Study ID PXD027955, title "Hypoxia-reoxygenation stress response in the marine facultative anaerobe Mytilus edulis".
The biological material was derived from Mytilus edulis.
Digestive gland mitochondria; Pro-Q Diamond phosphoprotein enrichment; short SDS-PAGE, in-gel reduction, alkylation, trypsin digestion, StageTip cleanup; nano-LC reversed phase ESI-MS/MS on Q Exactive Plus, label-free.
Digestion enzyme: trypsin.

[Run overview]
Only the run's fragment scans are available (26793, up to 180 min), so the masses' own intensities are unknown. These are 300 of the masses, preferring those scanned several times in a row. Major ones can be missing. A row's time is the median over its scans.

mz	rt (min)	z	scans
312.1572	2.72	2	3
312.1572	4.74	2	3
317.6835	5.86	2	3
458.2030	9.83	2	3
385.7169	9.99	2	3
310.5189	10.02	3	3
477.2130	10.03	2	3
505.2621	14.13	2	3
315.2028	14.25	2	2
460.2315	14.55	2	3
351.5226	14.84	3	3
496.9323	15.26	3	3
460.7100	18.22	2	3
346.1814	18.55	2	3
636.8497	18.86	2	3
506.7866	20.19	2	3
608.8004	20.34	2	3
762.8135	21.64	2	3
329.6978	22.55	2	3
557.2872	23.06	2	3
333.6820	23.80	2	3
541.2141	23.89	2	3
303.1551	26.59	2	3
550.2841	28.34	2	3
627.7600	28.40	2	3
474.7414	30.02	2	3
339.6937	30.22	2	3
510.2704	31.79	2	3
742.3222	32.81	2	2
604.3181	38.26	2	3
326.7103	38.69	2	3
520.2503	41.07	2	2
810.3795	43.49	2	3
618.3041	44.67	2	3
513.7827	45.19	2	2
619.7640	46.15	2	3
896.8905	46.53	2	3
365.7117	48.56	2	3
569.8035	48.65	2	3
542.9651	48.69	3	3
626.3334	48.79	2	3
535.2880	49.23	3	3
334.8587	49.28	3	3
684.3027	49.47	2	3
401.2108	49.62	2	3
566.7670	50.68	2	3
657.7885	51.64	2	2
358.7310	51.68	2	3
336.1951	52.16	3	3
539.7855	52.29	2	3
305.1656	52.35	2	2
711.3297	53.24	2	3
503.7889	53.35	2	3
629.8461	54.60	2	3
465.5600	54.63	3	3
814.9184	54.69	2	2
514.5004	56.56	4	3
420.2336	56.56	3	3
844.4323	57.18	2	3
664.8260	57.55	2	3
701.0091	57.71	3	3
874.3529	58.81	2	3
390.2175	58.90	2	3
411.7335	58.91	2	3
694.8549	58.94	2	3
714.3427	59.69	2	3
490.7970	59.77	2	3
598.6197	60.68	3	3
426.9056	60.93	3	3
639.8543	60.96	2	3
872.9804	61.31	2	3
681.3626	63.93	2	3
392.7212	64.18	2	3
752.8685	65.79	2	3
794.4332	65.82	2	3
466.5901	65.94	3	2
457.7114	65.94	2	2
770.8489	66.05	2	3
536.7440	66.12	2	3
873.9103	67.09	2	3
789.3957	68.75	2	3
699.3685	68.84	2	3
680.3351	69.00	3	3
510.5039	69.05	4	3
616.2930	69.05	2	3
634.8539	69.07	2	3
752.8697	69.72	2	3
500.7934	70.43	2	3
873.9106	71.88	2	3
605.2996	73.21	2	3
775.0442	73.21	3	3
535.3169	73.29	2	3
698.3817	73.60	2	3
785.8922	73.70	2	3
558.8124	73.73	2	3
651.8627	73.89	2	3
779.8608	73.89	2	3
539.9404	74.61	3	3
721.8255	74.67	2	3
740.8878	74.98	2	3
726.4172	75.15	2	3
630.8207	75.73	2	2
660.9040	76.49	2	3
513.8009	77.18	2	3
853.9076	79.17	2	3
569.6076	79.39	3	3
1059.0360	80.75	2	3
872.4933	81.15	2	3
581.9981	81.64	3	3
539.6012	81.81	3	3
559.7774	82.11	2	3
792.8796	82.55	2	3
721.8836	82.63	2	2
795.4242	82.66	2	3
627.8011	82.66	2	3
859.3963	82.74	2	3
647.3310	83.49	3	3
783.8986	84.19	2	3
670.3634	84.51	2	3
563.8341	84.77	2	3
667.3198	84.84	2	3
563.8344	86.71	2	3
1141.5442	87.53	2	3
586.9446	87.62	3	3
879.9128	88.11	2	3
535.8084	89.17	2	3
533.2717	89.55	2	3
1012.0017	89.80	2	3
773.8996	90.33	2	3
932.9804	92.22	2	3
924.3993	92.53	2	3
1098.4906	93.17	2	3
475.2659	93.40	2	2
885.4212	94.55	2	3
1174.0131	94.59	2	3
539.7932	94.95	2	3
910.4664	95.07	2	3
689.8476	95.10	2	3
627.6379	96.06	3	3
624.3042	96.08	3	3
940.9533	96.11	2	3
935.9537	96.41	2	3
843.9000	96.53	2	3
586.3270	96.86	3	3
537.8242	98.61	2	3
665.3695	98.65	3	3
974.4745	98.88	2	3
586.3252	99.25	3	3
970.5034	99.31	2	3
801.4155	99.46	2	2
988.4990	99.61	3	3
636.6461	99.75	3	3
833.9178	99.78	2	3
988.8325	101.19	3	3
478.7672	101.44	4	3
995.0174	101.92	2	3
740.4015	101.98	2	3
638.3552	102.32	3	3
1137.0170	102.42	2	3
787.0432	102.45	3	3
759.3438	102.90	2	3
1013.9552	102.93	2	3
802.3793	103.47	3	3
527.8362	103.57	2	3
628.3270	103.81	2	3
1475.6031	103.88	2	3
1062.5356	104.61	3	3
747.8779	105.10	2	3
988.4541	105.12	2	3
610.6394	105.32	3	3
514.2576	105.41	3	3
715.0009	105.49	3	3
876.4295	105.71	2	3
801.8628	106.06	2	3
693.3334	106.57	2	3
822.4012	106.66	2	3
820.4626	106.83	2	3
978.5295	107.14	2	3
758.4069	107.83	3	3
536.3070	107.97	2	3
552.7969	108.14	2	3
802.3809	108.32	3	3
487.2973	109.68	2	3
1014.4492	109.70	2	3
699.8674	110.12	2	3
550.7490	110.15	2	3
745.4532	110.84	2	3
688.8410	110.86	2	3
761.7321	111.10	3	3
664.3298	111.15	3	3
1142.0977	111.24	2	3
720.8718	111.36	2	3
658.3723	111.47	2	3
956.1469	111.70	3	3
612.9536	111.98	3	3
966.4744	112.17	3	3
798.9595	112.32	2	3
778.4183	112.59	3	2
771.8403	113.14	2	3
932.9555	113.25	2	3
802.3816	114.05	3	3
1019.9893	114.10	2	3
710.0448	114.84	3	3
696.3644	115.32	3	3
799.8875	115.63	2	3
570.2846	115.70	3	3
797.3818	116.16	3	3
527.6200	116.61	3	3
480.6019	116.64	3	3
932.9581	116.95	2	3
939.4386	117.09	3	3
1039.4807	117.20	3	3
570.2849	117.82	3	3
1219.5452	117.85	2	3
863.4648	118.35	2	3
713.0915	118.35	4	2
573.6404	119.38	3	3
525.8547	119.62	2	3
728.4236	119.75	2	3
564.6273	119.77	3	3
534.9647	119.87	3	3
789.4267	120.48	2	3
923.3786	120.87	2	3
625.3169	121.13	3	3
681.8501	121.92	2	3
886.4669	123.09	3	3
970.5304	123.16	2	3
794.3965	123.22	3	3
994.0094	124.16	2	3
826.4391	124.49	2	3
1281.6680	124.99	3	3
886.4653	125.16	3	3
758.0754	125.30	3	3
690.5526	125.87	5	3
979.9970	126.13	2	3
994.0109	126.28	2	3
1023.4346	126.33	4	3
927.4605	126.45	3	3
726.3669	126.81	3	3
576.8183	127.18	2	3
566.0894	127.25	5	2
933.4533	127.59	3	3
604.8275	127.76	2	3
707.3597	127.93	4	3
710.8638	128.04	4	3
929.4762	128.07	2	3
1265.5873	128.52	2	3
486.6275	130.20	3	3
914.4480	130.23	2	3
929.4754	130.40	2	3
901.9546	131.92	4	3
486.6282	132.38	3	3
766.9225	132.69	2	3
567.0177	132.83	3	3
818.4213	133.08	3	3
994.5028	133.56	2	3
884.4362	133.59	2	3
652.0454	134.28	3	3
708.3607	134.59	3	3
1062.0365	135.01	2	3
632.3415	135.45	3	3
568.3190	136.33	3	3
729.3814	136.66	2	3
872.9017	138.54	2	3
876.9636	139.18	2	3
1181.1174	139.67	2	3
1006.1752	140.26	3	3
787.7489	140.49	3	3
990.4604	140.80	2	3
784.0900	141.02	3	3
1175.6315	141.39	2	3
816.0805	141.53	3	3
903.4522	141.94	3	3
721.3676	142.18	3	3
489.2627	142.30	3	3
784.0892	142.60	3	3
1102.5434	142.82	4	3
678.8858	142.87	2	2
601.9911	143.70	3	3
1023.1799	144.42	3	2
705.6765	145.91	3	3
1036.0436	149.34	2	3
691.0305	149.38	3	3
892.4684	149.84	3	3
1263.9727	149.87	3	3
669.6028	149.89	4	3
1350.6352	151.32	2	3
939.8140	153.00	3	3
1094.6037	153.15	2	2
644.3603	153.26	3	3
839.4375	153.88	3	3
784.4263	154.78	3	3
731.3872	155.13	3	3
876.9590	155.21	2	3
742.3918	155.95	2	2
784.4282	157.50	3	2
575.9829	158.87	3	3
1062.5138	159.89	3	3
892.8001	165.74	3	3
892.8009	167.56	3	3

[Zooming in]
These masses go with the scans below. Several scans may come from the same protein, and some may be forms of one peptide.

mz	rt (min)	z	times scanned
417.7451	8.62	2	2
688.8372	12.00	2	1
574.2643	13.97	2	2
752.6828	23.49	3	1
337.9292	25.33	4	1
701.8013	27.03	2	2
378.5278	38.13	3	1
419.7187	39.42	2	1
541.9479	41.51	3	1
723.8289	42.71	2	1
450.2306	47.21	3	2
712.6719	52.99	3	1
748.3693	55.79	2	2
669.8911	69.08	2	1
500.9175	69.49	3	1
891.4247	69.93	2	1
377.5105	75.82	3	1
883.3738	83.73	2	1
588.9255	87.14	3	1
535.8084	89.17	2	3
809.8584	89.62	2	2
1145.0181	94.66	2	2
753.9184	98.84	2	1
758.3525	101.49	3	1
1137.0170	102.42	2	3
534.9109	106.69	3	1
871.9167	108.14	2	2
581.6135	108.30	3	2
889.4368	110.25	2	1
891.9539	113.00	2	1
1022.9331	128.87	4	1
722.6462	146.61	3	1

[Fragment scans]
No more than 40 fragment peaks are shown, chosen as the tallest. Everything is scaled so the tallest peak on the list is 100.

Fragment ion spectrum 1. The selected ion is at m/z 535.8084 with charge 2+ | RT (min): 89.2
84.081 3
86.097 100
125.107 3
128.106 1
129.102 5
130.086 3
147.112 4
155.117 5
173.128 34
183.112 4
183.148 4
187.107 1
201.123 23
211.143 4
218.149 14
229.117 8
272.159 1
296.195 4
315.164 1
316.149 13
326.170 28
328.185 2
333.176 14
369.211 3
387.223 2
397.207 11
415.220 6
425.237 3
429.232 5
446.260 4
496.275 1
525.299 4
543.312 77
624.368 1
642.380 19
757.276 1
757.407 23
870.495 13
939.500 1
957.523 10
What each peak is:
y1	147.112
y2	218.149
y3	333.176
y4	446.260
y5	543.312
y5 2+	272.159
y6	642.380
y7	757.407
y8	870.495
y9	957.523
b2	201.123
b4	429.232
y1-H2O	129.102
y1-NH3	130.086
y3-H2O	315.164
y3-NH3	316.149
y5-H2O	525.299
y6-H2O	624.368
b2-H2O	183.112
b3-H2O	296.195
a2	173.128
int(PL-CO)	183.148
int(PL)	211.143
int(LD)	229.117
int(PLD)	326.170
int(LDV)	328.185
int(PLDA)	397.207
int(SLDV)	415.220
int(LDVP)	425.237
Imm-K-NH3	84.081
Imm-L/I	86.097
Candidate sequences:
1) LSLDVPLDAK: 0.99
Protein: HSP90B (MEDL_30224, A0A8S3SEB5)

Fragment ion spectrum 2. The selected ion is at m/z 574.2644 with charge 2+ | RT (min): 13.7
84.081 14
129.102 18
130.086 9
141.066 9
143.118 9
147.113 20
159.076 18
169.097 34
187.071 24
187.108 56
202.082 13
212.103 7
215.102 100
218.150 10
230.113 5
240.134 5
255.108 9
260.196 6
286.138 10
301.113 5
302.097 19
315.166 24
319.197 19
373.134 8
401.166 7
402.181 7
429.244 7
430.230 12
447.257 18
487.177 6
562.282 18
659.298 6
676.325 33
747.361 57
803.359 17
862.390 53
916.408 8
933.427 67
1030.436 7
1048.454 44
What each peak is:
y1	147.113
y2	218.150
y3	319.197
y4	447.257
y5	562.282
y6	676.325
y7	747.361
y8	862.390
y9	933.427
y10	1048.454
b2	215.102
b3	286.138
b4	401.166
y1-H2O	129.102
y1-NH3	130.086
y4-H2O	429.244
y4-NH3	430.230
y6-NH3	659.298
y9-NH3	916.408
y10-H2O	1030.436
a2	187.108
int(DA-CO)	159.076
int(DA)	187.071
int(QT-H2O)	212.103
int(QT)	230.113
int(DAN)	301.113
int(DAD)	302.097
int(DADA)	373.134
Imm-K-NH3	84.081
Candidate sequences:
1) VDADANDQTAK: 0.99
Protein: HSP90B (MEDL_30224, A0A8S3SEB5)

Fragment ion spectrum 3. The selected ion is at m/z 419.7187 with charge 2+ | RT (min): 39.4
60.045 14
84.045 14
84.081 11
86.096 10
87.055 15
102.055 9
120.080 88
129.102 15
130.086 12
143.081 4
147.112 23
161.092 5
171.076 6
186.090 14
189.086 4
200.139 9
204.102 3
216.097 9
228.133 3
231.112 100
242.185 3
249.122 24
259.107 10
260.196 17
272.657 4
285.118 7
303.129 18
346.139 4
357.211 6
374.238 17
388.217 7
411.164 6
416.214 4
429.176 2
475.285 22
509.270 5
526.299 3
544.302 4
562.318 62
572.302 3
What each peak is:
y1	147.112
y2	260.196
y3	374.238
y4	475.285
y5	562.318
y1-H2O	129.102
y1-NH3	130.086
y2-H2O	242.185
y3-NH3	357.211
y5-H2O	544.302
y5-H2O 2+	272.657
b2-H2O	259.107
b3-H2O	346.139
a1	102.055
a2	249.122
int(ST-CO)	161.092
int(ST-H2O)	171.076
int(ST)	189.086
int(NI-CO)	200.139
int(TN)	216.097
int(NI)	228.133
int(STN-H2O)	285.118
int(STN)	303.129
int(STNI)	416.214
Imm-S	60.045
Imm-E-H2O	84.045
Imm-K-NH3	84.081
Imm-L/I	86.096
Imm-N	87.055
Imm-F	120.080
Candidate sequences:
1) EFSTNIK: 0.99
Protein: HSP90B (MEDL_30224, A0A8S3SEB5)

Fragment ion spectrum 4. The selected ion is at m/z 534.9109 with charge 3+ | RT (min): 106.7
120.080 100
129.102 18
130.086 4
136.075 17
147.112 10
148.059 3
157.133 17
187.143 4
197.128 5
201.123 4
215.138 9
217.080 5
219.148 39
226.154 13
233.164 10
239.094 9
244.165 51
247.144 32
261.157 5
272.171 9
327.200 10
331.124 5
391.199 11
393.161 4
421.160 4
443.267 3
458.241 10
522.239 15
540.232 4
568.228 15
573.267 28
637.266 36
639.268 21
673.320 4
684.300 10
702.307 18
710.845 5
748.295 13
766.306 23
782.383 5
What each peak is:
y1	147.112
y2	244.165
y3	391.199
y4	522.239
y5	637.266
y6	766.306
b2	247.144
y1-H2O	129.102
y1-NH3	130.086
y2-H2O	226.154
y3-CH4SO	327.200
y4-CH4SO	458.241
y5-CH4SO	573.267
y6-CH4SO	702.307
y6-H2O	748.295
b4-H2O	443.267
b6-NH3	673.320
a2	219.148
int(IT-CO)	187.143
int(IT-H2O)	197.128
int(IT)	215.138
int(TD)	217.080
int(FI-CO)	233.164
int(FI)	261.157
int(TDN)	331.124
Imm-F	120.080
Candidate sequences:
1) VFITDNFEDMM(+15.99)PK: 0.95
Protein: HSP90B (MEDL_30224, A0A8S3SEB5)

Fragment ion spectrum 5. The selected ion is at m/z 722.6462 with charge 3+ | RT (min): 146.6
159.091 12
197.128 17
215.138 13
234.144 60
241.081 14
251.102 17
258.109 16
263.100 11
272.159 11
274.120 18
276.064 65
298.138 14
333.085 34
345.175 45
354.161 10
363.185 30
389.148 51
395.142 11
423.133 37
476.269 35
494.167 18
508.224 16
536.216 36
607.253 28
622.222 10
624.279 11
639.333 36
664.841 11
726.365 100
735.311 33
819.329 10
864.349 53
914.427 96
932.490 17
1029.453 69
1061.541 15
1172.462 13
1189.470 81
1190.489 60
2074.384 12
What each peak is:
y2	234.144
y3	363.185
y4	476.269
y5	639.333
y6	726.365
y8	914.427
y9	1029.453
b2	274.120
b3	389.148
b4	536.216
b5	607.253
b6	735.311
b7	864.349
y3-H2O	345.175
y10-NH3	1172.462
a4	508.224
int(SY)	251.102
int(QE)	258.109
int(DF)	263.100
int(C(+57.02)D)	276.064
int(C(+57.02)DG)	333.085
int(C(+57.02)DF)	423.133
int(C(+57.02)DFA)	494.167
Candidate sequences:
1) LC(+57.02)DFAQEIC(+57.02)DGMSYLESK: 0.99
Protein: non-specific protein-tyrosine kinase (MEDL_1664, A0A8S3PQR1)

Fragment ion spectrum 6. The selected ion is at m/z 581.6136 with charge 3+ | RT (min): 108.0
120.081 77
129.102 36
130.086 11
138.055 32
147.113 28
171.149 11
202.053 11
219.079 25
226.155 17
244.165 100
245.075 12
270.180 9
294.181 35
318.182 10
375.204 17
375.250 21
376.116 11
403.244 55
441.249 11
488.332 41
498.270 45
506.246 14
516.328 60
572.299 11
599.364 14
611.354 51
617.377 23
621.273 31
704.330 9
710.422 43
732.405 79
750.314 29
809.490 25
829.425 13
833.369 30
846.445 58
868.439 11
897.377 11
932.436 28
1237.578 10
What each peak is:
y1	147.113
y2	244.165
y3	375.204
y4	506.246
y5	621.273
y6	750.314
y7	897.377
b3	403.244
b4	516.328
b5	617.377
b6	732.405
b7	846.445
b10	1237.578
y1-H2O	129.102
y1-NH3	130.086
y2-H2O	226.155
b2-NH3 2+	120.081
b5-H2O	599.364
b7-NH3	829.425
a3	375.250
a4	488.332
int(ED)	245.075
int(EDM)	376.116
Candidate sequences:
1) RVFITDNFEDMMPK: 0.99
Protein: HSP90B (MEDL_30224, A0A8S3SEB5)
Likely interfering peptide: AM(+15.99)IEKDEVVVIGFFK (3+), giving b2 219.079, y2 294.181, y3 441.249, y4 498.270, y5 611.354, b6 704.330, y6 710.422, y7 809.490, b7 833.369, b8 932.436

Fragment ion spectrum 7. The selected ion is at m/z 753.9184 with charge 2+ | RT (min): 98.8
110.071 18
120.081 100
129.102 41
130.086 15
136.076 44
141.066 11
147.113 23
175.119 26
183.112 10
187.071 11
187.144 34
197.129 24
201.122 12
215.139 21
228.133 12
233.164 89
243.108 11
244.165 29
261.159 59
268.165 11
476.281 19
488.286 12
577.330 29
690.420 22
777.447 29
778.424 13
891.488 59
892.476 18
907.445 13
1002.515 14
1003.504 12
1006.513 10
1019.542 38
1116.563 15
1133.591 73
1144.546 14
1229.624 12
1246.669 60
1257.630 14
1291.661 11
What each peak is:
y1	175.119
y4	476.281
y5	577.330
y6	690.420
y7	777.447
y8	891.488
y9	1019.542
y10	1133.591
y11	1246.669
b2	261.159
b4	488.286
y9-NH3	1002.515
y10-NH3	1116.563
a2	233.164
int(SL-H2O)	183.112
int(LT-CO)	187.144
int(LT-H2O)	197.129
int(SL)	201.122
int(LT)	215.139
int(LN)	228.133
int(NQ)	243.108
Imm-F	120.081
Candidate sequences:
1) FILNQNSLTSLTR: 0.99
Protein: EF-hand domain-containing protein (MEDL_8617, A0A8S3QA27)

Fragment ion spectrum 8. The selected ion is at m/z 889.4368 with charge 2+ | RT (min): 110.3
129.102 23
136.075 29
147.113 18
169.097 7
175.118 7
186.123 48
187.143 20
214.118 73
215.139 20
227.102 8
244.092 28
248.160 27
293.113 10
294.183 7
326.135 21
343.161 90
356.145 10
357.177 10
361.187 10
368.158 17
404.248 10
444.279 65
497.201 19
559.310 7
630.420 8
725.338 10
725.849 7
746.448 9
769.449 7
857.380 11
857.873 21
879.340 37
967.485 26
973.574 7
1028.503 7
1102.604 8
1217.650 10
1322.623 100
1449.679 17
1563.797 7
What each peak is:
y1	147.113
y2	248.160
y4	444.279
y5	559.310
y8	967.485
y11	1322.623
b2	214.118
b3	343.161
y1-H2O	129.102
b3-NH3	326.135
a2	186.123
int(PE)	227.102
int(NE)	244.092
int(PEE)	356.145
int(NEL)	357.177
Candidate sequences:
1) VNELPEEFNFDPVTK: 0.99
Protein: SEC24 (MEDL_36708, A0A8S3SYM0)

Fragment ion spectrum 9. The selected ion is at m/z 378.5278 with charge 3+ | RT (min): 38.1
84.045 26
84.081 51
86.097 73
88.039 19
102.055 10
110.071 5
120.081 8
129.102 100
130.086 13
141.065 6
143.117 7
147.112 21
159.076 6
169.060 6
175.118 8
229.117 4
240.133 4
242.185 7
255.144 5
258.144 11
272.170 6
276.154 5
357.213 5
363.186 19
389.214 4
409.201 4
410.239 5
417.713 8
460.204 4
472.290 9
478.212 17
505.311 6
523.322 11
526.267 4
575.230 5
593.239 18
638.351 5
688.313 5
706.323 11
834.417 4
What each peak is:
y1	147.112
y2	276.154
y3	363.186
y4	478.212
y5	593.239
y6	706.323
y7	834.417
y7 2+	417.713
y1-H2O	129.102
y1-NH3	130.086
y2-H2O	258.144
y4-H2O	460.204
y5-H2O	575.230
y6-H2O	688.313
y7-NH3 2+	409.201
b2-H2O	169.060
b4-H2O	410.239
b5-H2O	523.322
b6-H2O	638.351
a1	102.055
a2	159.076
int(LD)	229.117
int(LK)	242.185
int(KLD)	357.213
Imm-E-H2O	84.045
Imm-K-NH3	84.081
Imm-L/I	86.097
Imm-D	88.039
Candidate sequences:
1) EGLKLDDSEK: 0.99
Protein: HSP90B (MEDL_30224, A0A8S3SEB5)

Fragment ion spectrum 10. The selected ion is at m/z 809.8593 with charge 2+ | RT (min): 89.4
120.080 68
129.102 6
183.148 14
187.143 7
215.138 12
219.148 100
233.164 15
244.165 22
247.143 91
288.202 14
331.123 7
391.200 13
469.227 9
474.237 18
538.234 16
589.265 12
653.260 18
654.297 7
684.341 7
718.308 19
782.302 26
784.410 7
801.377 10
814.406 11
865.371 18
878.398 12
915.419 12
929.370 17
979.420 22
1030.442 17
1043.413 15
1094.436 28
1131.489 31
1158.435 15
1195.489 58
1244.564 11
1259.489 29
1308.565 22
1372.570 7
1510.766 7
Compared with scan 4, this peptide measures about 15.99 Da heavier. Shared peaks include that scan's b2, y2 and y3. Moved by the same mass: scan 4's y4 to 538.234, y5 to 653.260, y6 to 782.302.
What each peak is:
y2	244.165
y3	391.200
y4	538.234
y5	653.260
y6	782.302
y7	929.370
y8	1043.413
y9	1158.435
y10	1259.489
y11	1372.570
b2	247.143
y1-H2O	129.102
y4-CH4SO	474.237
y5-CH4SO	589.265
y6-CH4SO	718.308
y7-CH4SO	865.371
y8-CH4SO	979.420
y9-CH4SO	1094.436
y10-CH4SO	1195.489
y11-CH4SO	1308.565
a2	219.148
int(IT-CO)	187.143
int(IT)	215.138
int(TDN)	331.123
Imm-F	120.080
Candidate sequences:
1) VFITDNFEDM(+15.99)M(+15.99)PK: 0.99
Protein: HSP90B (MEDL_30224, A0A8S3SEB5)

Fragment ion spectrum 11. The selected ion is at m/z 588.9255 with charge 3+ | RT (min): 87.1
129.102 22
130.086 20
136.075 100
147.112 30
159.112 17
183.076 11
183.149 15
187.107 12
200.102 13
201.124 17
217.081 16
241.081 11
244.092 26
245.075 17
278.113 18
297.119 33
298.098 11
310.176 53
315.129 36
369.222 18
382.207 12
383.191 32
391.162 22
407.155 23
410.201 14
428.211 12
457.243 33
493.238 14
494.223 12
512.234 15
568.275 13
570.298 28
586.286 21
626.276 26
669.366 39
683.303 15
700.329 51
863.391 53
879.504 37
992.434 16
What each peak is:
y1	147.112
y2	310.176
y3	457.243
y4	586.286
y5	700.329
y6	863.391
y7	992.434
b2	200.102
b3	315.129
b4	428.211
y1-H2O	129.102
y1-NH3	130.086
y4-H2O	568.275
y5-NH3	683.303
b2-NH3	183.076
b3-H2O	297.119
b4-H2O	410.201
b5-NH3	512.234
b6-H2O	626.276
int(TD)	217.081
int(NE)	244.092
int(DE)	245.075
int(YN)	278.113
int(NEF)	391.162
int(EYN)	407.155
Imm-Y	136.075
Candidate sequences:
1) QADITDEEYNEFYK: 0.99
Protein: HSP90B (MEDL_30224, A0A8S3SEB5)

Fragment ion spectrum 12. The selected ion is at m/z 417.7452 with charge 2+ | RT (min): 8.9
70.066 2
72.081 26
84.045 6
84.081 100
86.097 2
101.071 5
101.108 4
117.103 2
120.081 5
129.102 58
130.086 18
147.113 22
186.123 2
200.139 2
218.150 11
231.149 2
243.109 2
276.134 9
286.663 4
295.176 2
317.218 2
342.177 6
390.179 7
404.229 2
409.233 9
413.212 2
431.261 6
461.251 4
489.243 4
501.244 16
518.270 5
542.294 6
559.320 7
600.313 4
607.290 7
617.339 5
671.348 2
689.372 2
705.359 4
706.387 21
What each peak is:
y1	147.113
y2	218.150
y3	317.218
y4	431.261
y5	559.320
y6	706.387
b3	404.229
b4	518.270
b5	617.339
y1-H2O	129.102
y1-NH3	130.086
y2-H2O	200.139
y5-NH3	542.294
b4-NH3	501.244
b5-NH3	600.313
b6-NH3	671.348
a1	101.108
parent-NH3 2+	409.233
int(QN)	243.109
int(FQ)	276.134
int(QNV)	342.177
int(FQN)	390.179
int(QNVA)	413.212
int(FQNV)	489.243
Imm-V	72.081
Imm-Q-NH3	84.045
Imm-K-NH3	84.081
Imm-Q	101.071
Imm-F	120.081
Candidate sequences:
1) KFQNVAK: 0.99
Protein: HSP90B (MEDL_30224, A0A8S3SEB5)

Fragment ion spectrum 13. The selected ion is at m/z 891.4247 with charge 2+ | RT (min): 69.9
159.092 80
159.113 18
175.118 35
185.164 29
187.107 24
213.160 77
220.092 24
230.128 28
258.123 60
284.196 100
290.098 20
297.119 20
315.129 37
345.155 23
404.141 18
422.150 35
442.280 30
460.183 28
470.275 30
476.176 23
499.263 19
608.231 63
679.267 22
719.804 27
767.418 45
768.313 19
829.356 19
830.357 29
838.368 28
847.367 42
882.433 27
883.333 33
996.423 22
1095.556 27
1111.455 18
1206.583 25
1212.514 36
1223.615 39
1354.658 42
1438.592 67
What each peak is:
y1	175.118
y6	767.418
y9	1095.556
y10	1223.615
y11	1354.658
b3	315.129
y10-NH3	1206.583
b3-H2O	297.119
Candidate sequences:
1) EANIMQNVDHENIVR: 0.90
Protein: non-specific protein-tyrosine kinase (MEDL_1664, A0A8S3PQR1)

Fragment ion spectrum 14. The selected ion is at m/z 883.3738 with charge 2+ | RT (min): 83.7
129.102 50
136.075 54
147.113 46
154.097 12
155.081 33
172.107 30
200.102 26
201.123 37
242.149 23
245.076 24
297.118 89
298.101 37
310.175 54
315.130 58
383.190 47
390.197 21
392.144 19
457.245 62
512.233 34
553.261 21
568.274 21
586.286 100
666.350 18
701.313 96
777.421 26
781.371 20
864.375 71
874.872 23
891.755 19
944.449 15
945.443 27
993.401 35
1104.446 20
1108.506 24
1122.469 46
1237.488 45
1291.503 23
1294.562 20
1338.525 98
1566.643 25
Compared with scan 11, this peptide measures about 0.98 Da heavier. The peaks in common include that scan's b2, b3, y1, y2, y3 and y4. Shifted by that mass: scan 11's y5 to 701.313, y6 to 864.375.
What each peak is:
y1	147.113
y2	310.175
y3	457.245
y4	586.286
y5	701.313
y6	864.375
y8	1122.469
y9	1237.488
y10	1338.525
y12	1566.643
b2	200.102
b3	315.130
y1-H2O	129.102
y4-H2O	568.274
y8-H2O	1104.446
b3-H2O	297.118
b3-NH3	298.101
b5-NH3	512.233
b11-H2O	1291.503
a2	172.107
int(DE)	245.076
int(N(+0.98)EF)	392.144
Imm-Y	136.075
Candidate sequences:
1) QADITDEEYN(+0.98)EFYK: 0.99
Protein: HSP90B (MEDL_30224, A0A8S3SEB5)

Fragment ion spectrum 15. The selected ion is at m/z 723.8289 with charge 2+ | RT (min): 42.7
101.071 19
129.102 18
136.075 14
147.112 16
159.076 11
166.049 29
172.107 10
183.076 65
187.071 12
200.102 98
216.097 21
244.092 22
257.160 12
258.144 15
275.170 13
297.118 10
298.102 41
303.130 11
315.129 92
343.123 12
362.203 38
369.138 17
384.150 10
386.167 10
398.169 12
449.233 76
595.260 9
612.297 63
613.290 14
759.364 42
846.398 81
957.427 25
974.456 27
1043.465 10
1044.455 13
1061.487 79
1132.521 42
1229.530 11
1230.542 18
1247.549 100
What each peak is:
y1	147.112
y2	275.170
y3	362.203
y4	449.233
y5	612.297
y6	759.364
y7	846.398
y8	974.456
y9	1061.487
y10	1132.521
y11	1247.549
b2	200.102
b3	315.129
b4	386.167
y1-H2O	129.102
y2-H2O	257.160
y2-NH3	258.144
y8-NH3	957.427
y9-H2O	1043.465
y9-NH3	1044.455
y11-H2O	1229.530
b2-NH3	183.076
b3-H2O	297.118
b3-NH3	298.102
b4-NH3	369.138
a2	172.107
int(AS)	159.076
int(DA)	187.071
int(SQ)	216.097
int(QD)	244.092
int(SQS)	303.130
int(SFY)	398.169
Imm-Q	101.071
Imm-Y	136.075
Candidate sequences:
1) AQDASQSFYSSQK: 0.99
Protein: HSP90B (MEDL_30224, A0A8S3SEB5)

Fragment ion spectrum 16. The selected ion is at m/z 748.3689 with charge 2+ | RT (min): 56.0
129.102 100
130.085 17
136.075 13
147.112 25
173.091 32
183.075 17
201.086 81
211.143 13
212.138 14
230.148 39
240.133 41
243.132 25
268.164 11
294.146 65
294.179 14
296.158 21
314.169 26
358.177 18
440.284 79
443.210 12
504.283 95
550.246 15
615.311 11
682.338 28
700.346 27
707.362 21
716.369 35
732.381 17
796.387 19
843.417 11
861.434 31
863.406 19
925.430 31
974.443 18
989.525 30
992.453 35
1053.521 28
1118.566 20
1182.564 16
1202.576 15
What each peak is:
y1	147.112
y2	294.146
y4	504.283
y6	796.387
y7	925.430
y8	1053.521
y9	1182.564
b2	201.086
b3	314.169
b4	443.210
b6	700.346
b7	863.406
b8	992.453
b10	1202.576
y1-H2O	129.102
y1-NH3	130.085
y2-CH4SO	230.148
y4-CH4SO	440.284
y5-H2O	615.311
y7-CH4SO	861.434
y8-CH4SO	989.525
y9-CH4SO	1118.566
b2-H2O	183.075
b3-H2O	296.158
b6-H2O	682.338
b8-H2O	974.443
a2	173.091
parent-CH4SO 2+	716.369
int(PL)	211.143
int(LE)	243.132
int(PLM(+15.99))	358.177
int(EKEY)	550.246
Imm-Y	136.075
Candidate sequences:
1) EALEKEYEPLM(+15.99)K: 0.99
Protein: HSP90B (MEDL_30224, A0A8S3SEB5)

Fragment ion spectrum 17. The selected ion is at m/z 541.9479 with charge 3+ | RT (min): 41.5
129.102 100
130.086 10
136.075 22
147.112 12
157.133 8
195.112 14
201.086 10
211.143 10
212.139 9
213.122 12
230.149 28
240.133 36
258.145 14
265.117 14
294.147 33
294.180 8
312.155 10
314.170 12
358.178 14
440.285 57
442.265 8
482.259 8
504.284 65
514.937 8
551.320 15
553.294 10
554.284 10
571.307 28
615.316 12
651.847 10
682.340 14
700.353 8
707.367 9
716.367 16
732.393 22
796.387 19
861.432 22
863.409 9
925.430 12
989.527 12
Against scan 16, the neutral mass is about 128.10 Da heavier. The peaks in common include scan 16's y1, y2, y4, y6 and y7. Shifted by that mass: that scan's b3 to 442.265 (b4 here), b4 to 571.307 (b5 here).
What each peak is:
y1	147.112
y2	294.147
y4	504.284
y6	796.387
y7	925.430
b2	258.145
b4	442.265
b5	571.307
y1-H2O	129.102
y1-NH3	130.086
y4-CH4SO	440.285
y5-H2O	615.316
y6-CH4SO	732.393
y7-CH4SO	861.432
y8-CH4SO	989.527
b2-H2O	240.133
b3-NH3	312.155
b4-NH3 2+	213.122
b5-H2O	553.294
b5-NH3	554.284
a2	230.149
int(EA)	201.086
int(PL)	211.143
int(EAL)	314.170
int(PLM(+15.99))	358.178
Imm-Y	136.075
Candidate sequences:
1) KEALEKEYEPLM(+15.99)K: 0.99
Protein: HSP90B (MEDL_30224, A0A8S3SEB5)

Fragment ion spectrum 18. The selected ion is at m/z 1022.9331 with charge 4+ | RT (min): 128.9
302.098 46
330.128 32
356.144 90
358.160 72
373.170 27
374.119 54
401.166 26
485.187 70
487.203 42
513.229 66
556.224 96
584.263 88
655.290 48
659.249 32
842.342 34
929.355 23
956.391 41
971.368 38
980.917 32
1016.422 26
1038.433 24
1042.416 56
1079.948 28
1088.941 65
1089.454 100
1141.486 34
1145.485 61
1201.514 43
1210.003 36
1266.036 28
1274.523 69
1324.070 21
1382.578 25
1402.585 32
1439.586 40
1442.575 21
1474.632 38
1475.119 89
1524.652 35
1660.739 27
What each peak is:
y4	513.229
y9	1016.422
y11	1274.523
y12	1402.585
y17 2+	980.917
y18 2+	1038.433
y19 2+	1088.941
y20 2+	1145.485
y21 2+	1210.003
y23 2+	1324.070
y26 2+	1474.632
y32 3+	1201.514
b3	358.160
b4	487.203
b5	584.263
b7	842.342
b8	971.368
b9	1042.416
b10	1141.486
b13	1442.575
y19-H2O 2+	1079.948
y22-NH3 2+	1266.036
int(ADD)	302.098
int(EEA)	330.128
int(EEP)	356.144
int(DEK)	373.170
int(DEE)	374.119
int(VADD)	401.166
int(EEPE)	485.187
int(PEEEA)	556.224
int(PEEEAV)	655.290
Candidate sequences:
1) IDEEPEEEAVADDVEEITDADDEKKEESTEDAHDEL: 0.90
Protein: HSP90B (MEDL_30224, A0A8S3SEB5)

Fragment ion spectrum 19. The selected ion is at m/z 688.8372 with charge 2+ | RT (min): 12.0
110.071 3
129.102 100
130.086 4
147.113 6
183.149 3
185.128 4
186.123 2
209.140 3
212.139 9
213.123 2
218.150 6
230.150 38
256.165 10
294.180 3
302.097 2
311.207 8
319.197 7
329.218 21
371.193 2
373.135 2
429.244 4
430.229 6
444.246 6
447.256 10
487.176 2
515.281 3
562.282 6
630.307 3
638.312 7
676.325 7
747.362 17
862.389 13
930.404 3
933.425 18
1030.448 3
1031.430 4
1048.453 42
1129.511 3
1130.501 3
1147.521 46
Against scan 2, the neutral mass is about 229.15 Da heavier. The peaks in common include that scan's y3, y4, y5, y6, y7, y8, y9 and y10. Moved by the same mass: that scan's b2 to 444.246 (b4 here), b3 to 515.281 (b5 here), b4 to 630.307 (b6 here).
What each peak is:
y1	147.113
y2	218.150
y3	319.197
y4	447.256
y5	562.282
y6	676.325
y7	747.362
y8	862.389
y9	933.425
y10	1048.453
y11	1147.521
y12 2+	638.312
b2	230.150
b3	329.218
b4	444.246
b5	515.281
b6	630.307
y1-H2O	129.102
y1-NH3	130.086
y4-H2O	429.244
y4-NH3	430.229
y10-H2O	1030.448
y10-NH3	1031.430
y11-H2O	1129.511
y11-NH3	1130.501
b2-H2O	212.139
b2-NH3	213.123
b3-H2O	311.207
int(DAD)	302.097
int(DADA)	373.135
Candidate sequences:
1) TKVDADANDQTAK: 0.99
Protein: HSP90B (MEDL_30224, A0A8S3SEB5)

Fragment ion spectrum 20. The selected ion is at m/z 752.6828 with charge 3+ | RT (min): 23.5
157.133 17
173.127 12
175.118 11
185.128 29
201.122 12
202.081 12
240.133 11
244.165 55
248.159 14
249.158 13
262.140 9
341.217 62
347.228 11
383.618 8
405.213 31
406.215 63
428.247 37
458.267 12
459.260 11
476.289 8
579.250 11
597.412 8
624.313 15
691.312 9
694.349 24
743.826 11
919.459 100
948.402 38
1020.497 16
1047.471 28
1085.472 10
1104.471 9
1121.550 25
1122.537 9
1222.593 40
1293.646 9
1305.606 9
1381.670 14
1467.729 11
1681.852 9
What each peak is:
y2	244.165
y3	341.217
y4	428.247
y6	694.349
y8	919.459
y9	1020.497
y10	1121.550
y11	1222.593
y12	1293.646
y20 3+	691.312
b2	185.128
a2	157.133
int(NS)	202.081
int(PQHES)	579.250
Candidate sequences:
1) LANSSSNDSSATTTPQHESPPK: 0.99
Protein: non-specific protein-tyrosine kinase (MEDL_1664, A0A8S3PQR1)

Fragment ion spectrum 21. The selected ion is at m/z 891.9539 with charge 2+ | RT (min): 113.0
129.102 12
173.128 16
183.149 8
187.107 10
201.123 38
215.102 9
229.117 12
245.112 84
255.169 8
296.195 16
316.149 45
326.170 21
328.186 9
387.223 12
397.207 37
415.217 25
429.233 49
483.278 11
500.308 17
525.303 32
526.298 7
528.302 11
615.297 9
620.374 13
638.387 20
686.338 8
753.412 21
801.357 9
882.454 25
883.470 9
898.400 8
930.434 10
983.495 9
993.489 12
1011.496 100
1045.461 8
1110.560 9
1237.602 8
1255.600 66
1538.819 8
Relative to scan 1, this peptide measures about 712.29 Da heavier. Recurring here: scan 1's b2 and b4. Moved by the same mass: that scan's y2 to 930.434 (y8 here), y3 to 1045.461 (y9 here), y5 to 1255.600 (y11 here).
What each peak is:
y2	245.112
y8	930.434
y9	1045.461
y11	1255.600
b2	201.123
b4	429.233
b5	528.302
b3-H2O	296.195
a2	173.128
a5	500.308
int(SLD)	316.149
int(PLD)	326.170
int(LDV)	328.186
int(PLDA)	397.207
int(SLDV)	415.217
int(PLDAK)	525.303
int(PLDAKI)	638.387
Candidate sequences:
1) LSLDVPLDAKIDEEPE: 0.90
Protein: HSP90B (MEDL_30224, A0A8S3SEB5)

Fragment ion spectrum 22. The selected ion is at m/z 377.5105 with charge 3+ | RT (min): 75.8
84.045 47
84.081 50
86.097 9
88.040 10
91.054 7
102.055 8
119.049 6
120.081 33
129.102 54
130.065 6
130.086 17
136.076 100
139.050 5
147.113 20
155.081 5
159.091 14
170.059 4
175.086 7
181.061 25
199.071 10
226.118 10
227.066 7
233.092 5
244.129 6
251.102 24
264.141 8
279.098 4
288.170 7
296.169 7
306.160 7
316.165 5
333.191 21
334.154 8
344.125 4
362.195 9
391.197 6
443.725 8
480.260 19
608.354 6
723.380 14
What each peak is:
y1	147.113
y2	333.191
y3	480.260
y4	608.354
y5	723.380
y5 2+	362.195
y6 2+	443.725
y1-H2O	129.102
y1-NH3	130.086
y2-NH3	316.165
y4-NH3 2+	296.169
b2-H2O	227.066
a1	102.055
int(DK)	244.129
int(DY-CO)	251.102
int(DY)	279.098
int(FW-CO)	306.160
int(FW)	334.154
int(DKF)	391.197
Imm-E-H2O	84.045
Imm-K-NH3	84.081
Imm-D	88.040
Imm-F	120.081
Imm-Y	136.076
Imm-W	159.091
Candidate sequences:
1) EDYDKFWK: 0.99
Protein: HSP90B (MEDL_30224, A0A8S3SEB5)

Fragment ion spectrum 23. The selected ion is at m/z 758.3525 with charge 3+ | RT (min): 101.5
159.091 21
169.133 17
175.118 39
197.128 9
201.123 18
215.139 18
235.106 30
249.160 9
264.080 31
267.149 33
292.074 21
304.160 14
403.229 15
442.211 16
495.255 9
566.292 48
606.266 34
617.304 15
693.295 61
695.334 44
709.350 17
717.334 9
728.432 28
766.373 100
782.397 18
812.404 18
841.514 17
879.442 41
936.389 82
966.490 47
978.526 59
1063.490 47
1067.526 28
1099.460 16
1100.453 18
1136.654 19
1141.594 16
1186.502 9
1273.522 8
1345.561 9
What each peak is:
y1	175.118
y2	304.160
y5	606.266
y6	693.295
y8	936.389
y9	1099.460
y10	1186.502
y11	1273.522
b2	215.139
b2-H2O	197.128
b8-H2O	812.404
int(PC(+57.02)AL)	442.211
Imm-W	159.091
Candidate sequences:
1) LTSSPC(+57.02)ALVASSYGWSGNMER: 0.99
Protein: HSP90B (MEDL_30224, A0A8S3SEB5)

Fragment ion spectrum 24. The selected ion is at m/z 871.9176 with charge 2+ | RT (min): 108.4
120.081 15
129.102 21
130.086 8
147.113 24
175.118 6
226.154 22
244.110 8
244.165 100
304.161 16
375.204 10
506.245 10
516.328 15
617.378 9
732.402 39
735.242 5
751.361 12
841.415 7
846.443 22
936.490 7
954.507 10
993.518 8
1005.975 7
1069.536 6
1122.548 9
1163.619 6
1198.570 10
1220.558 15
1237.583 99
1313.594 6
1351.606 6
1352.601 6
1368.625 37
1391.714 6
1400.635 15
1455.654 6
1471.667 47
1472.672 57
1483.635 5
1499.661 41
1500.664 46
The same neutral mass as scan 6, in a different charge state and at about the same time. The peaks in common include that scan's b5, b6, b7, b10, y1, y2, y3 and y4.
What each peak is:
y1	147.113
y2	244.165
y3	375.204
y4	506.245
b4	516.328
b5	617.378
b6	732.402
b7	846.443
b8	993.518
b9	1122.548
b10	1237.583
b11	1368.625
b12	1499.661
y1-H2O	129.102
y1-NH3	130.086
y2-H2O	226.154
b10-NH3	1220.558
b11-NH3	1351.606
a12	1471.667
Imm-F	120.081
b11-NH3 iso1	1352.601
a12 iso1	1472.672
b12 iso1	1500.664
Candidate sequences:
1) RVFITDNFEDMMPK: 0.99
Protein: HSP90B (MEDL_30224, A0A8S3SEB5)

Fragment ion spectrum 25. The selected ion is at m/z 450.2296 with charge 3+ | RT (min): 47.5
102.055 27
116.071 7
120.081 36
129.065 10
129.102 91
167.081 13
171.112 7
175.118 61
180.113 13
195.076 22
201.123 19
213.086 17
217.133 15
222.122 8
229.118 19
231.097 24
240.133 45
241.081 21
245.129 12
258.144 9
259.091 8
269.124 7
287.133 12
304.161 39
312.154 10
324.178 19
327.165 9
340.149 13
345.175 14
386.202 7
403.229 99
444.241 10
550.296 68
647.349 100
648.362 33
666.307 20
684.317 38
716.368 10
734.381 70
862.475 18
What each peak is:
y1	175.118
y2	304.161
y3	403.229
y4	550.296
y5	647.349
y5 2+	324.178
y6	734.381
y7	862.475
b2	259.091
y2-NH3	287.133
y3-NH3	386.202
y6-H2O	716.368
b2-H2O	241.081
b3-H2O	340.149
b6-H2O	684.317
a1	102.055
a2	231.097
int(EV-CO)	201.123
int(PF-CO)	217.133
int(EV)	229.118
int(EK-H2O)	240.133
int(PF)	245.129
int(EK)	258.144
int(EKS-H2O)	327.165
int(EKS)	345.175
int(VEKS)	444.241
Imm-F	120.081
Candidate sequences:
1) EEVEKSPFVER: 0.99
Protein: HSP90B (MEDL_30224, A0A8S3SEB5)

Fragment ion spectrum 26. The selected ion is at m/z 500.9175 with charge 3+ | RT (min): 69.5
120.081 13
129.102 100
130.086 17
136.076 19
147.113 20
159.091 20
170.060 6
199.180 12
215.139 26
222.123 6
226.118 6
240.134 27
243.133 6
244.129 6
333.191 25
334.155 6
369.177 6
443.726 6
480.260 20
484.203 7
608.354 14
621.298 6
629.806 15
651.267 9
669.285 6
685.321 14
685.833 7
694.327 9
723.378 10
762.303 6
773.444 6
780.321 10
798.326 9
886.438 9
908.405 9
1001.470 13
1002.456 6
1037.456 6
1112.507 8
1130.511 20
Against scan 22, the neutral mass is about 370.22 Da heavier. Shared peaks include scan 22's y1, y2, y3, y4, y5 and y6 2+.
What each peak is:
y1	147.113
y2	333.191
y3	480.260
y4	608.354
y5	723.378
y6	886.438
y6 2+	443.726
y7	1001.470
y8	1130.511
y9 2+	629.806
y10 2+	694.327
b2	243.133
y1-H2O	129.102
y1-NH3	130.086
y8-H2O	1112.507
y9-NH3 2+	621.298
y10-H2O 2+	685.321
a2	215.139
int(DK)	244.129
int(FW)	334.155
Imm-F	120.081
Imm-Y	136.076
Imm-W	159.091
Candidate sequences:
1) IEKEDYDKFWK: 0.99
Protein: HSP90B (MEDL_30224, A0A8S3SEB5)

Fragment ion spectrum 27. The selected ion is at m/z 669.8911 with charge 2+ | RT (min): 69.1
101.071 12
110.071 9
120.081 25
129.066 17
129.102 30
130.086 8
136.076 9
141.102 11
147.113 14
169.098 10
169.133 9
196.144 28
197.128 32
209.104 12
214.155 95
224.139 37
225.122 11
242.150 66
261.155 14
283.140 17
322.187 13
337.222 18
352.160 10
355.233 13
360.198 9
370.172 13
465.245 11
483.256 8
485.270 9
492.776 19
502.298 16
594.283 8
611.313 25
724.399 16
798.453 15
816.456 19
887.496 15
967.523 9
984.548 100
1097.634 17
What each peak is:
y1	147.113
y2	261.155
y4	502.298
y7	816.456
y8	887.496
y9	984.548
y9 2+	492.776
y10	1097.634
b2	242.150
b3	355.233
b7	724.399
y1-H2O	129.102
y1-NH3	130.086
y4-NH3	485.270
y7-H2O	798.453
y9-NH3	967.523
b2-H2O	224.139
b2-NH3	225.122
b3-H2O	337.222
a1	101.071
a2	214.155
int(PA-CO)	141.102
int(PA)	169.098
int(PAN)	283.140
int(PANS)	370.172
int(PANSI)	483.256
int(PANSIQ)	611.313
Candidate sequences:
1) QIIPANSIQINK: 0.99
Protein: non-specific protein-tyrosine kinase (MEDL_1664, A0A8S3PQR1)

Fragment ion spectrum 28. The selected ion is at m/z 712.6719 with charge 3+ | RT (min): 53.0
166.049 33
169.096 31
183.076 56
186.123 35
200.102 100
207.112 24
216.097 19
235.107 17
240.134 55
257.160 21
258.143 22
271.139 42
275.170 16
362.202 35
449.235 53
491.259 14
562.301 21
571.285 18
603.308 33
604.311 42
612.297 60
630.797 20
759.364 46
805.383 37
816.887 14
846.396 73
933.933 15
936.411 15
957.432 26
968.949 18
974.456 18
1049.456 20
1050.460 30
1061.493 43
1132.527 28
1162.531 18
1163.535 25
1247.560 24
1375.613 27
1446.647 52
Against scan 15, the neutral mass is about 689.35 Da heavier. Shared peaks include scan 15's y4, y5, y6, y7, y8, y9, y10 and y11.
What each peak is:
y2	275.170
y3	362.202
y4	449.235
y5	612.297
y6	759.364
y7	846.396
y8	974.456
y9	1061.493
y10	1132.527
y11	1247.560
y12	1375.613
y13	1446.647
y17 2+	968.949
b2	200.102
b3	271.139
y2-H2O	257.160
y2-NH3	258.143
y8-NH3	957.432
b2-NH3	183.076
int(AY-CO)	207.112
int(SQ)	216.097
int(AY)	235.107
int(AYAK(+57.02))	491.259
Candidate sequences:
1) AQAYAK(+57.02)AQDASQSFYSSQK: 0.70
Protein: HSP90B (MEDL_30224, A0A8S3SEB5), if the peptide is right

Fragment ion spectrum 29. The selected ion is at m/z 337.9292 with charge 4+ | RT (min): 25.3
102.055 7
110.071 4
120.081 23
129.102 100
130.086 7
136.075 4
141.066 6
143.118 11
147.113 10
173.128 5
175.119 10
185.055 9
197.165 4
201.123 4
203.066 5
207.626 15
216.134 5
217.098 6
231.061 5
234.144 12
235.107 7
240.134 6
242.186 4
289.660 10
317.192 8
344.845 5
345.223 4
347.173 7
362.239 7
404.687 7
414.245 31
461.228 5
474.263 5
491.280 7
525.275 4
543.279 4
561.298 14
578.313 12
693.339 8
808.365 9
Relative to scan 9, this peptide measures about 215.13 Da heavier. The peaks in common include that scan's y1. Moved by the same mass, divided by the ion's charge: scan 9's y2 to 491.280 (y4 here), y3 to 578.313 (y5 here), y4 to 693.339 (y6 here), y5 to 808.365 (y7 here), y7 2+ to 525.275 (y9 2+ here).
What each peak is:
y1	147.113
y2	234.144
y3	362.239
y4	491.280
y5	578.313
y5 2+	289.660
y6	693.339
y6 2+	347.173
y7	808.365
y7 2+	404.687
y8 2+	461.228
y9 2+	525.275
y1-H2O	129.102
y1-NH3	130.086
y2-H2O	216.134
a1	102.055
Candidate sequences:
1) EGLKLDDSEKSK: 0.99
Protein: HSP90B (MEDL_30224, A0A8S3SEB5)

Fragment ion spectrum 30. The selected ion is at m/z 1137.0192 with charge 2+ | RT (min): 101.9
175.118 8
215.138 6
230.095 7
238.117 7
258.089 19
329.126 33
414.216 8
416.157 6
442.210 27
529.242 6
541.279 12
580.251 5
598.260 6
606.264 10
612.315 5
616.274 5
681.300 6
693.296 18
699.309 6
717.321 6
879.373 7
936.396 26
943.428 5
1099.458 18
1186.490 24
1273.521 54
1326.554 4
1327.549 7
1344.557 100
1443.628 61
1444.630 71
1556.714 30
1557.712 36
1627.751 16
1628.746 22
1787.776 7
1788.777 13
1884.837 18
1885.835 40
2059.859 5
The same neutral mass as scan 23, at another charge and at about the same time. Recurring here: scan 23's b2, y1, y5, y6, y8, y9, y10 and y11.
What each peak is:
y1	175.118
y5	606.264
y6	693.296
y7	879.373
y8	936.396
y9	1099.458
y10	1186.490
y11	1273.521
y12	1344.557
y13	1443.628
y14	1556.714
y15	1627.751
y16	1787.776
y17	1884.837
b2	215.138
b7	717.321
y12-H2O	1326.554
b7-H2O	699.309
int(PC(+57.02)-CO)	230.095
int(PC(+57.02))	258.089
int(PC(+57.02)A)	329.126
int(SPC(+57.02)A)	416.157
int(PC(+57.02)AL)	442.210
int(PC(+57.02)ALV)	541.279
int(PC(+57.02)ALVA)	612.315
y12-H2O iso1	1327.549
y13 iso1	1444.630
y14 iso1	1557.712
y15 iso1	1628.746
y16 iso1	1788.777
y17 iso1	1885.835
Candidate sequences:
1) LTSSPC(+57.02)ALVASSYGWSGNMER: 0.99
Protein: HSP90B (MEDL_30224, A0A8S3SEB5)

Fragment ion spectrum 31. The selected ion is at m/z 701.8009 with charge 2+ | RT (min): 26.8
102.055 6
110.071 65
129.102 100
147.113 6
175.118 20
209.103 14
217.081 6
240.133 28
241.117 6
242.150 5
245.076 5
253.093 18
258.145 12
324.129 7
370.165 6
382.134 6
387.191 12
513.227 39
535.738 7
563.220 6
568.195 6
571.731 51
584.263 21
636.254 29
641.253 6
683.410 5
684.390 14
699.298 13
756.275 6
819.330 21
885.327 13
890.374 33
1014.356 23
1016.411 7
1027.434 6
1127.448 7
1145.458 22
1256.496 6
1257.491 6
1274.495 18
Compared with scan 18, the neutral mass is about 2686.12 Da lighter. The peaks in common include scan 18's y4, y9 and y11.
What each peak is:
y4	513.227
y5	584.263
y6	699.298
y9	1016.411
y10	1145.458
y11	1274.495
b2	258.145
b3	387.191
b7	819.330
b8	890.374
b9	1027.434
b10 2+	571.731
b11 2+	636.254
y10-H2O	1127.448
y11-H2O	1256.496
b2-H2O	240.133
b2-NH3	241.117
b3-NH3	370.165
b10-NH3 2+	563.220
int(AH)	209.103
int(ES)	217.081
int(ED)	245.076
int(HD)	253.093
int(DAH)	324.129
int(HDE)	382.134
Imm-E	102.055
Imm-H	110.071
y11-H2O iso1	1257.491
Candidate sequences:
1) KEESTEDAHDEL: 0.99
Protein: HSP90B (MEDL_30224, A0A8S3SEB5)

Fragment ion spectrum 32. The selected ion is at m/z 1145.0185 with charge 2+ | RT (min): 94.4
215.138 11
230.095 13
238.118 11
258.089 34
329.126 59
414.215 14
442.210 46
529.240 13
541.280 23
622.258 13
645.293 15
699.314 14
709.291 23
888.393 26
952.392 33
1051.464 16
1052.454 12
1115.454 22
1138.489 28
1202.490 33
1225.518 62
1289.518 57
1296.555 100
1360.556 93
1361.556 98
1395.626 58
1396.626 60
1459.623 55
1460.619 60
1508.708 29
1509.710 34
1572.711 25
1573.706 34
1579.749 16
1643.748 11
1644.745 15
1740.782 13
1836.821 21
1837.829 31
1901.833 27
Compared with scan 23, the neutral mass is about 15.99 Da heavier. Shared peaks include that scan's b2. Shifted by that mass: scan 23's y5 to 622.258, y6 to 709.291, y8 to 952.392, y9 to 1115.454, y10 to 1202.490.
What each peak is:
y5	622.258
y6	709.291
y8	952.392
y9	1115.454
y10	1202.490
y11	1289.518
y12	1360.556
y13	1459.623
y14	1572.711
y15	1643.748
b2	215.138
y6-CH4SO	645.293
y8-CH4SO	888.393
y10-CH4SO	1138.489
y11-CH4SO	1225.518
y12-CH4SO	1296.555
y13-CH4SO	1395.626
y14-CH4SO	1508.708
y15-CH4SO	1579.749
y17-CH4SO	1836.821
b7-H2O	699.314
int(PC(+57.02)A)	329.126
int(PC(+57.02)AL)	442.210
int(PC(+57.02)ALV)	541.280
y12 iso1	1361.556
y13-CH4SO iso1	1396.626
y13 iso1	1460.619
y14-CH4SO iso1	1509.710
y14 iso1	1573.706
y15 iso1	1644.745
y17-CH4SO iso1	1837.829
Candidate sequences:
1) LTSSPC(+57.02)ALVASSYGWSGNM(+15.99)ER: 0.99
Protein: HSP90B (MEDL_30224, A0A8S3SEB5)

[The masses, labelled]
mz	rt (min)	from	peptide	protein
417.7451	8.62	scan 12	KFQNVAK	HSP90B (A0A8S3SEB5)
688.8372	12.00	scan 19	TKVDADANDQTAK	HSP90B (A0A8S3SEB5)
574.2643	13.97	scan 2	VDADANDQTAK	HSP90B (A0A8S3SEB5)
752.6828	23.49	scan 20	LANSSSNDSSATTTPQHESPPK	non-specific protein-tyrosine kinase (A0A8S3PQR1)
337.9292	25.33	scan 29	EGLKLDDSEKSK	HSP90B (A0A8S3SEB5)
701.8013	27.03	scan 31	KEESTEDAHDEL	HSP90B (A0A8S3SEB5)
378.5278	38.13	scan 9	EGLKLDDSEK	HSP90B (A0A8S3SEB5)
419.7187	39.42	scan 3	EFSTNIK	HSP90B (A0A8S3SEB5)
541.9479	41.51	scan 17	KEALEKEYEPLM(+15.99)K	HSP90B (A0A8S3SEB5)
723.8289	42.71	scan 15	AQDASQSFYSSQK	HSP90B (A0A8S3SEB5)
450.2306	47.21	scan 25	EEVEKSPFVER	HSP90B (A0A8S3SEB5)
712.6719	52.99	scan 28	AQAYAK(+57.02)AQDASQSFYSSQK (uncertain)	HSP90B (A0A8S3SEB5), if the peptide is right
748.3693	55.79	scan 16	EALEKEYEPLM(+15.99)K	HSP90B (A0A8S3SEB5)
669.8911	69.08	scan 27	QIIPANSIQINK	non-specific protein-tyrosine kinase (A0A8S3PQR1)
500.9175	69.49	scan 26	IEKEDYDKFWK	HSP90B (A0A8S3SEB5)
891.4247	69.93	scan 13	EANIMQNVDHENIVR	non-specific protein-tyrosine kinase (A0A8S3PQR1)
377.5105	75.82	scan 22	EDYDKFWK	HSP90B (A0A8S3SEB5)
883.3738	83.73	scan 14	QADITDEEYN(+0.98)EFYK	HSP90B (A0A8S3SEB5)
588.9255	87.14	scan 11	QADITDEEYNEFYK	HSP90B (A0A8S3SEB5)
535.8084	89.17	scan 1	LSLDVPLDAK	HSP90B (A0A8S3SEB5)
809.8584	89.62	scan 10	VFITDNFEDM(+15.99)M(+15.99)PK	HSP90B (A0A8S3SEB5)
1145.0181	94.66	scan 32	LTSSPC(+57.02)ALVASSYGWSGNM(+15.99)ER	HSP90B (A0A8S3SEB5)
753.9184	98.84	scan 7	FILNQNSLTSLTR	EF-hand domain-containing protein (A0A8S3QA27)
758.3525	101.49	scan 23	LTSSPC(+57.02)ALVASSYGWSGNMER	HSP90B (A0A8S3SEB5)
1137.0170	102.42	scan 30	LTSSPC(+57.02)ALVASSYGWSGNMER	HSP90B (A0A8S3SEB5)
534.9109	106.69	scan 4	VFITDNFEDMM(+15.99)PK	HSP90B (A0A8S3SEB5)
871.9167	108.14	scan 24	RVFITDNFEDMMPK	HSP90B (A0A8S3SEB5)
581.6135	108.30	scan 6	RVFITDNFEDMMPK	HSP90B (A0A8S3SEB5)
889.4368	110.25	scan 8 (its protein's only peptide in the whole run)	VNELPEEFNFDPVTK	SEC24 (A0A8S3SYM0) (rests on one peptide)
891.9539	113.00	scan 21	LSLDVPLDAKIDEEPE	HSP90B (A0A8S3SEB5)
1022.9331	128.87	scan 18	IDEEPEEEAVADDVEEITDADDEKKEESTEDAHDEL	HSP90B (A0A8S3SEB5)
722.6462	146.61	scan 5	LC(+57.02)DFAQEIC(+57.02)DGMSYLESK	non-specific protein-tyrosine kinase (A0A8S3PQR1)

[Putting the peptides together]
- Scans 1, 2, 3, 4, 6, 9, 10, 11, 12, 14, 15, 16, 17, 18, 19, 21, 22, 23, 24, 25, 26, 29, 30, 31 and 32: 20 peptides of HSP90B (MEDL_30224, A0A8S3SEB5). These scans cover residues 12-25, 79-92, 139-156, 210-220, 250-268, 271-283, 303-323, 333-345, 362-374 and 385-430 of its 430 residues. Scan 28 may belong here too.
- Scans 5, 13, 20 and 27: 4 peptides of non-specific protein-tyrosine kinase (MEDL_1664, A0A8S3PQR1). These scans cover residues 49-60, 105-119, 161-178 and 604-625 of its 1434 residues.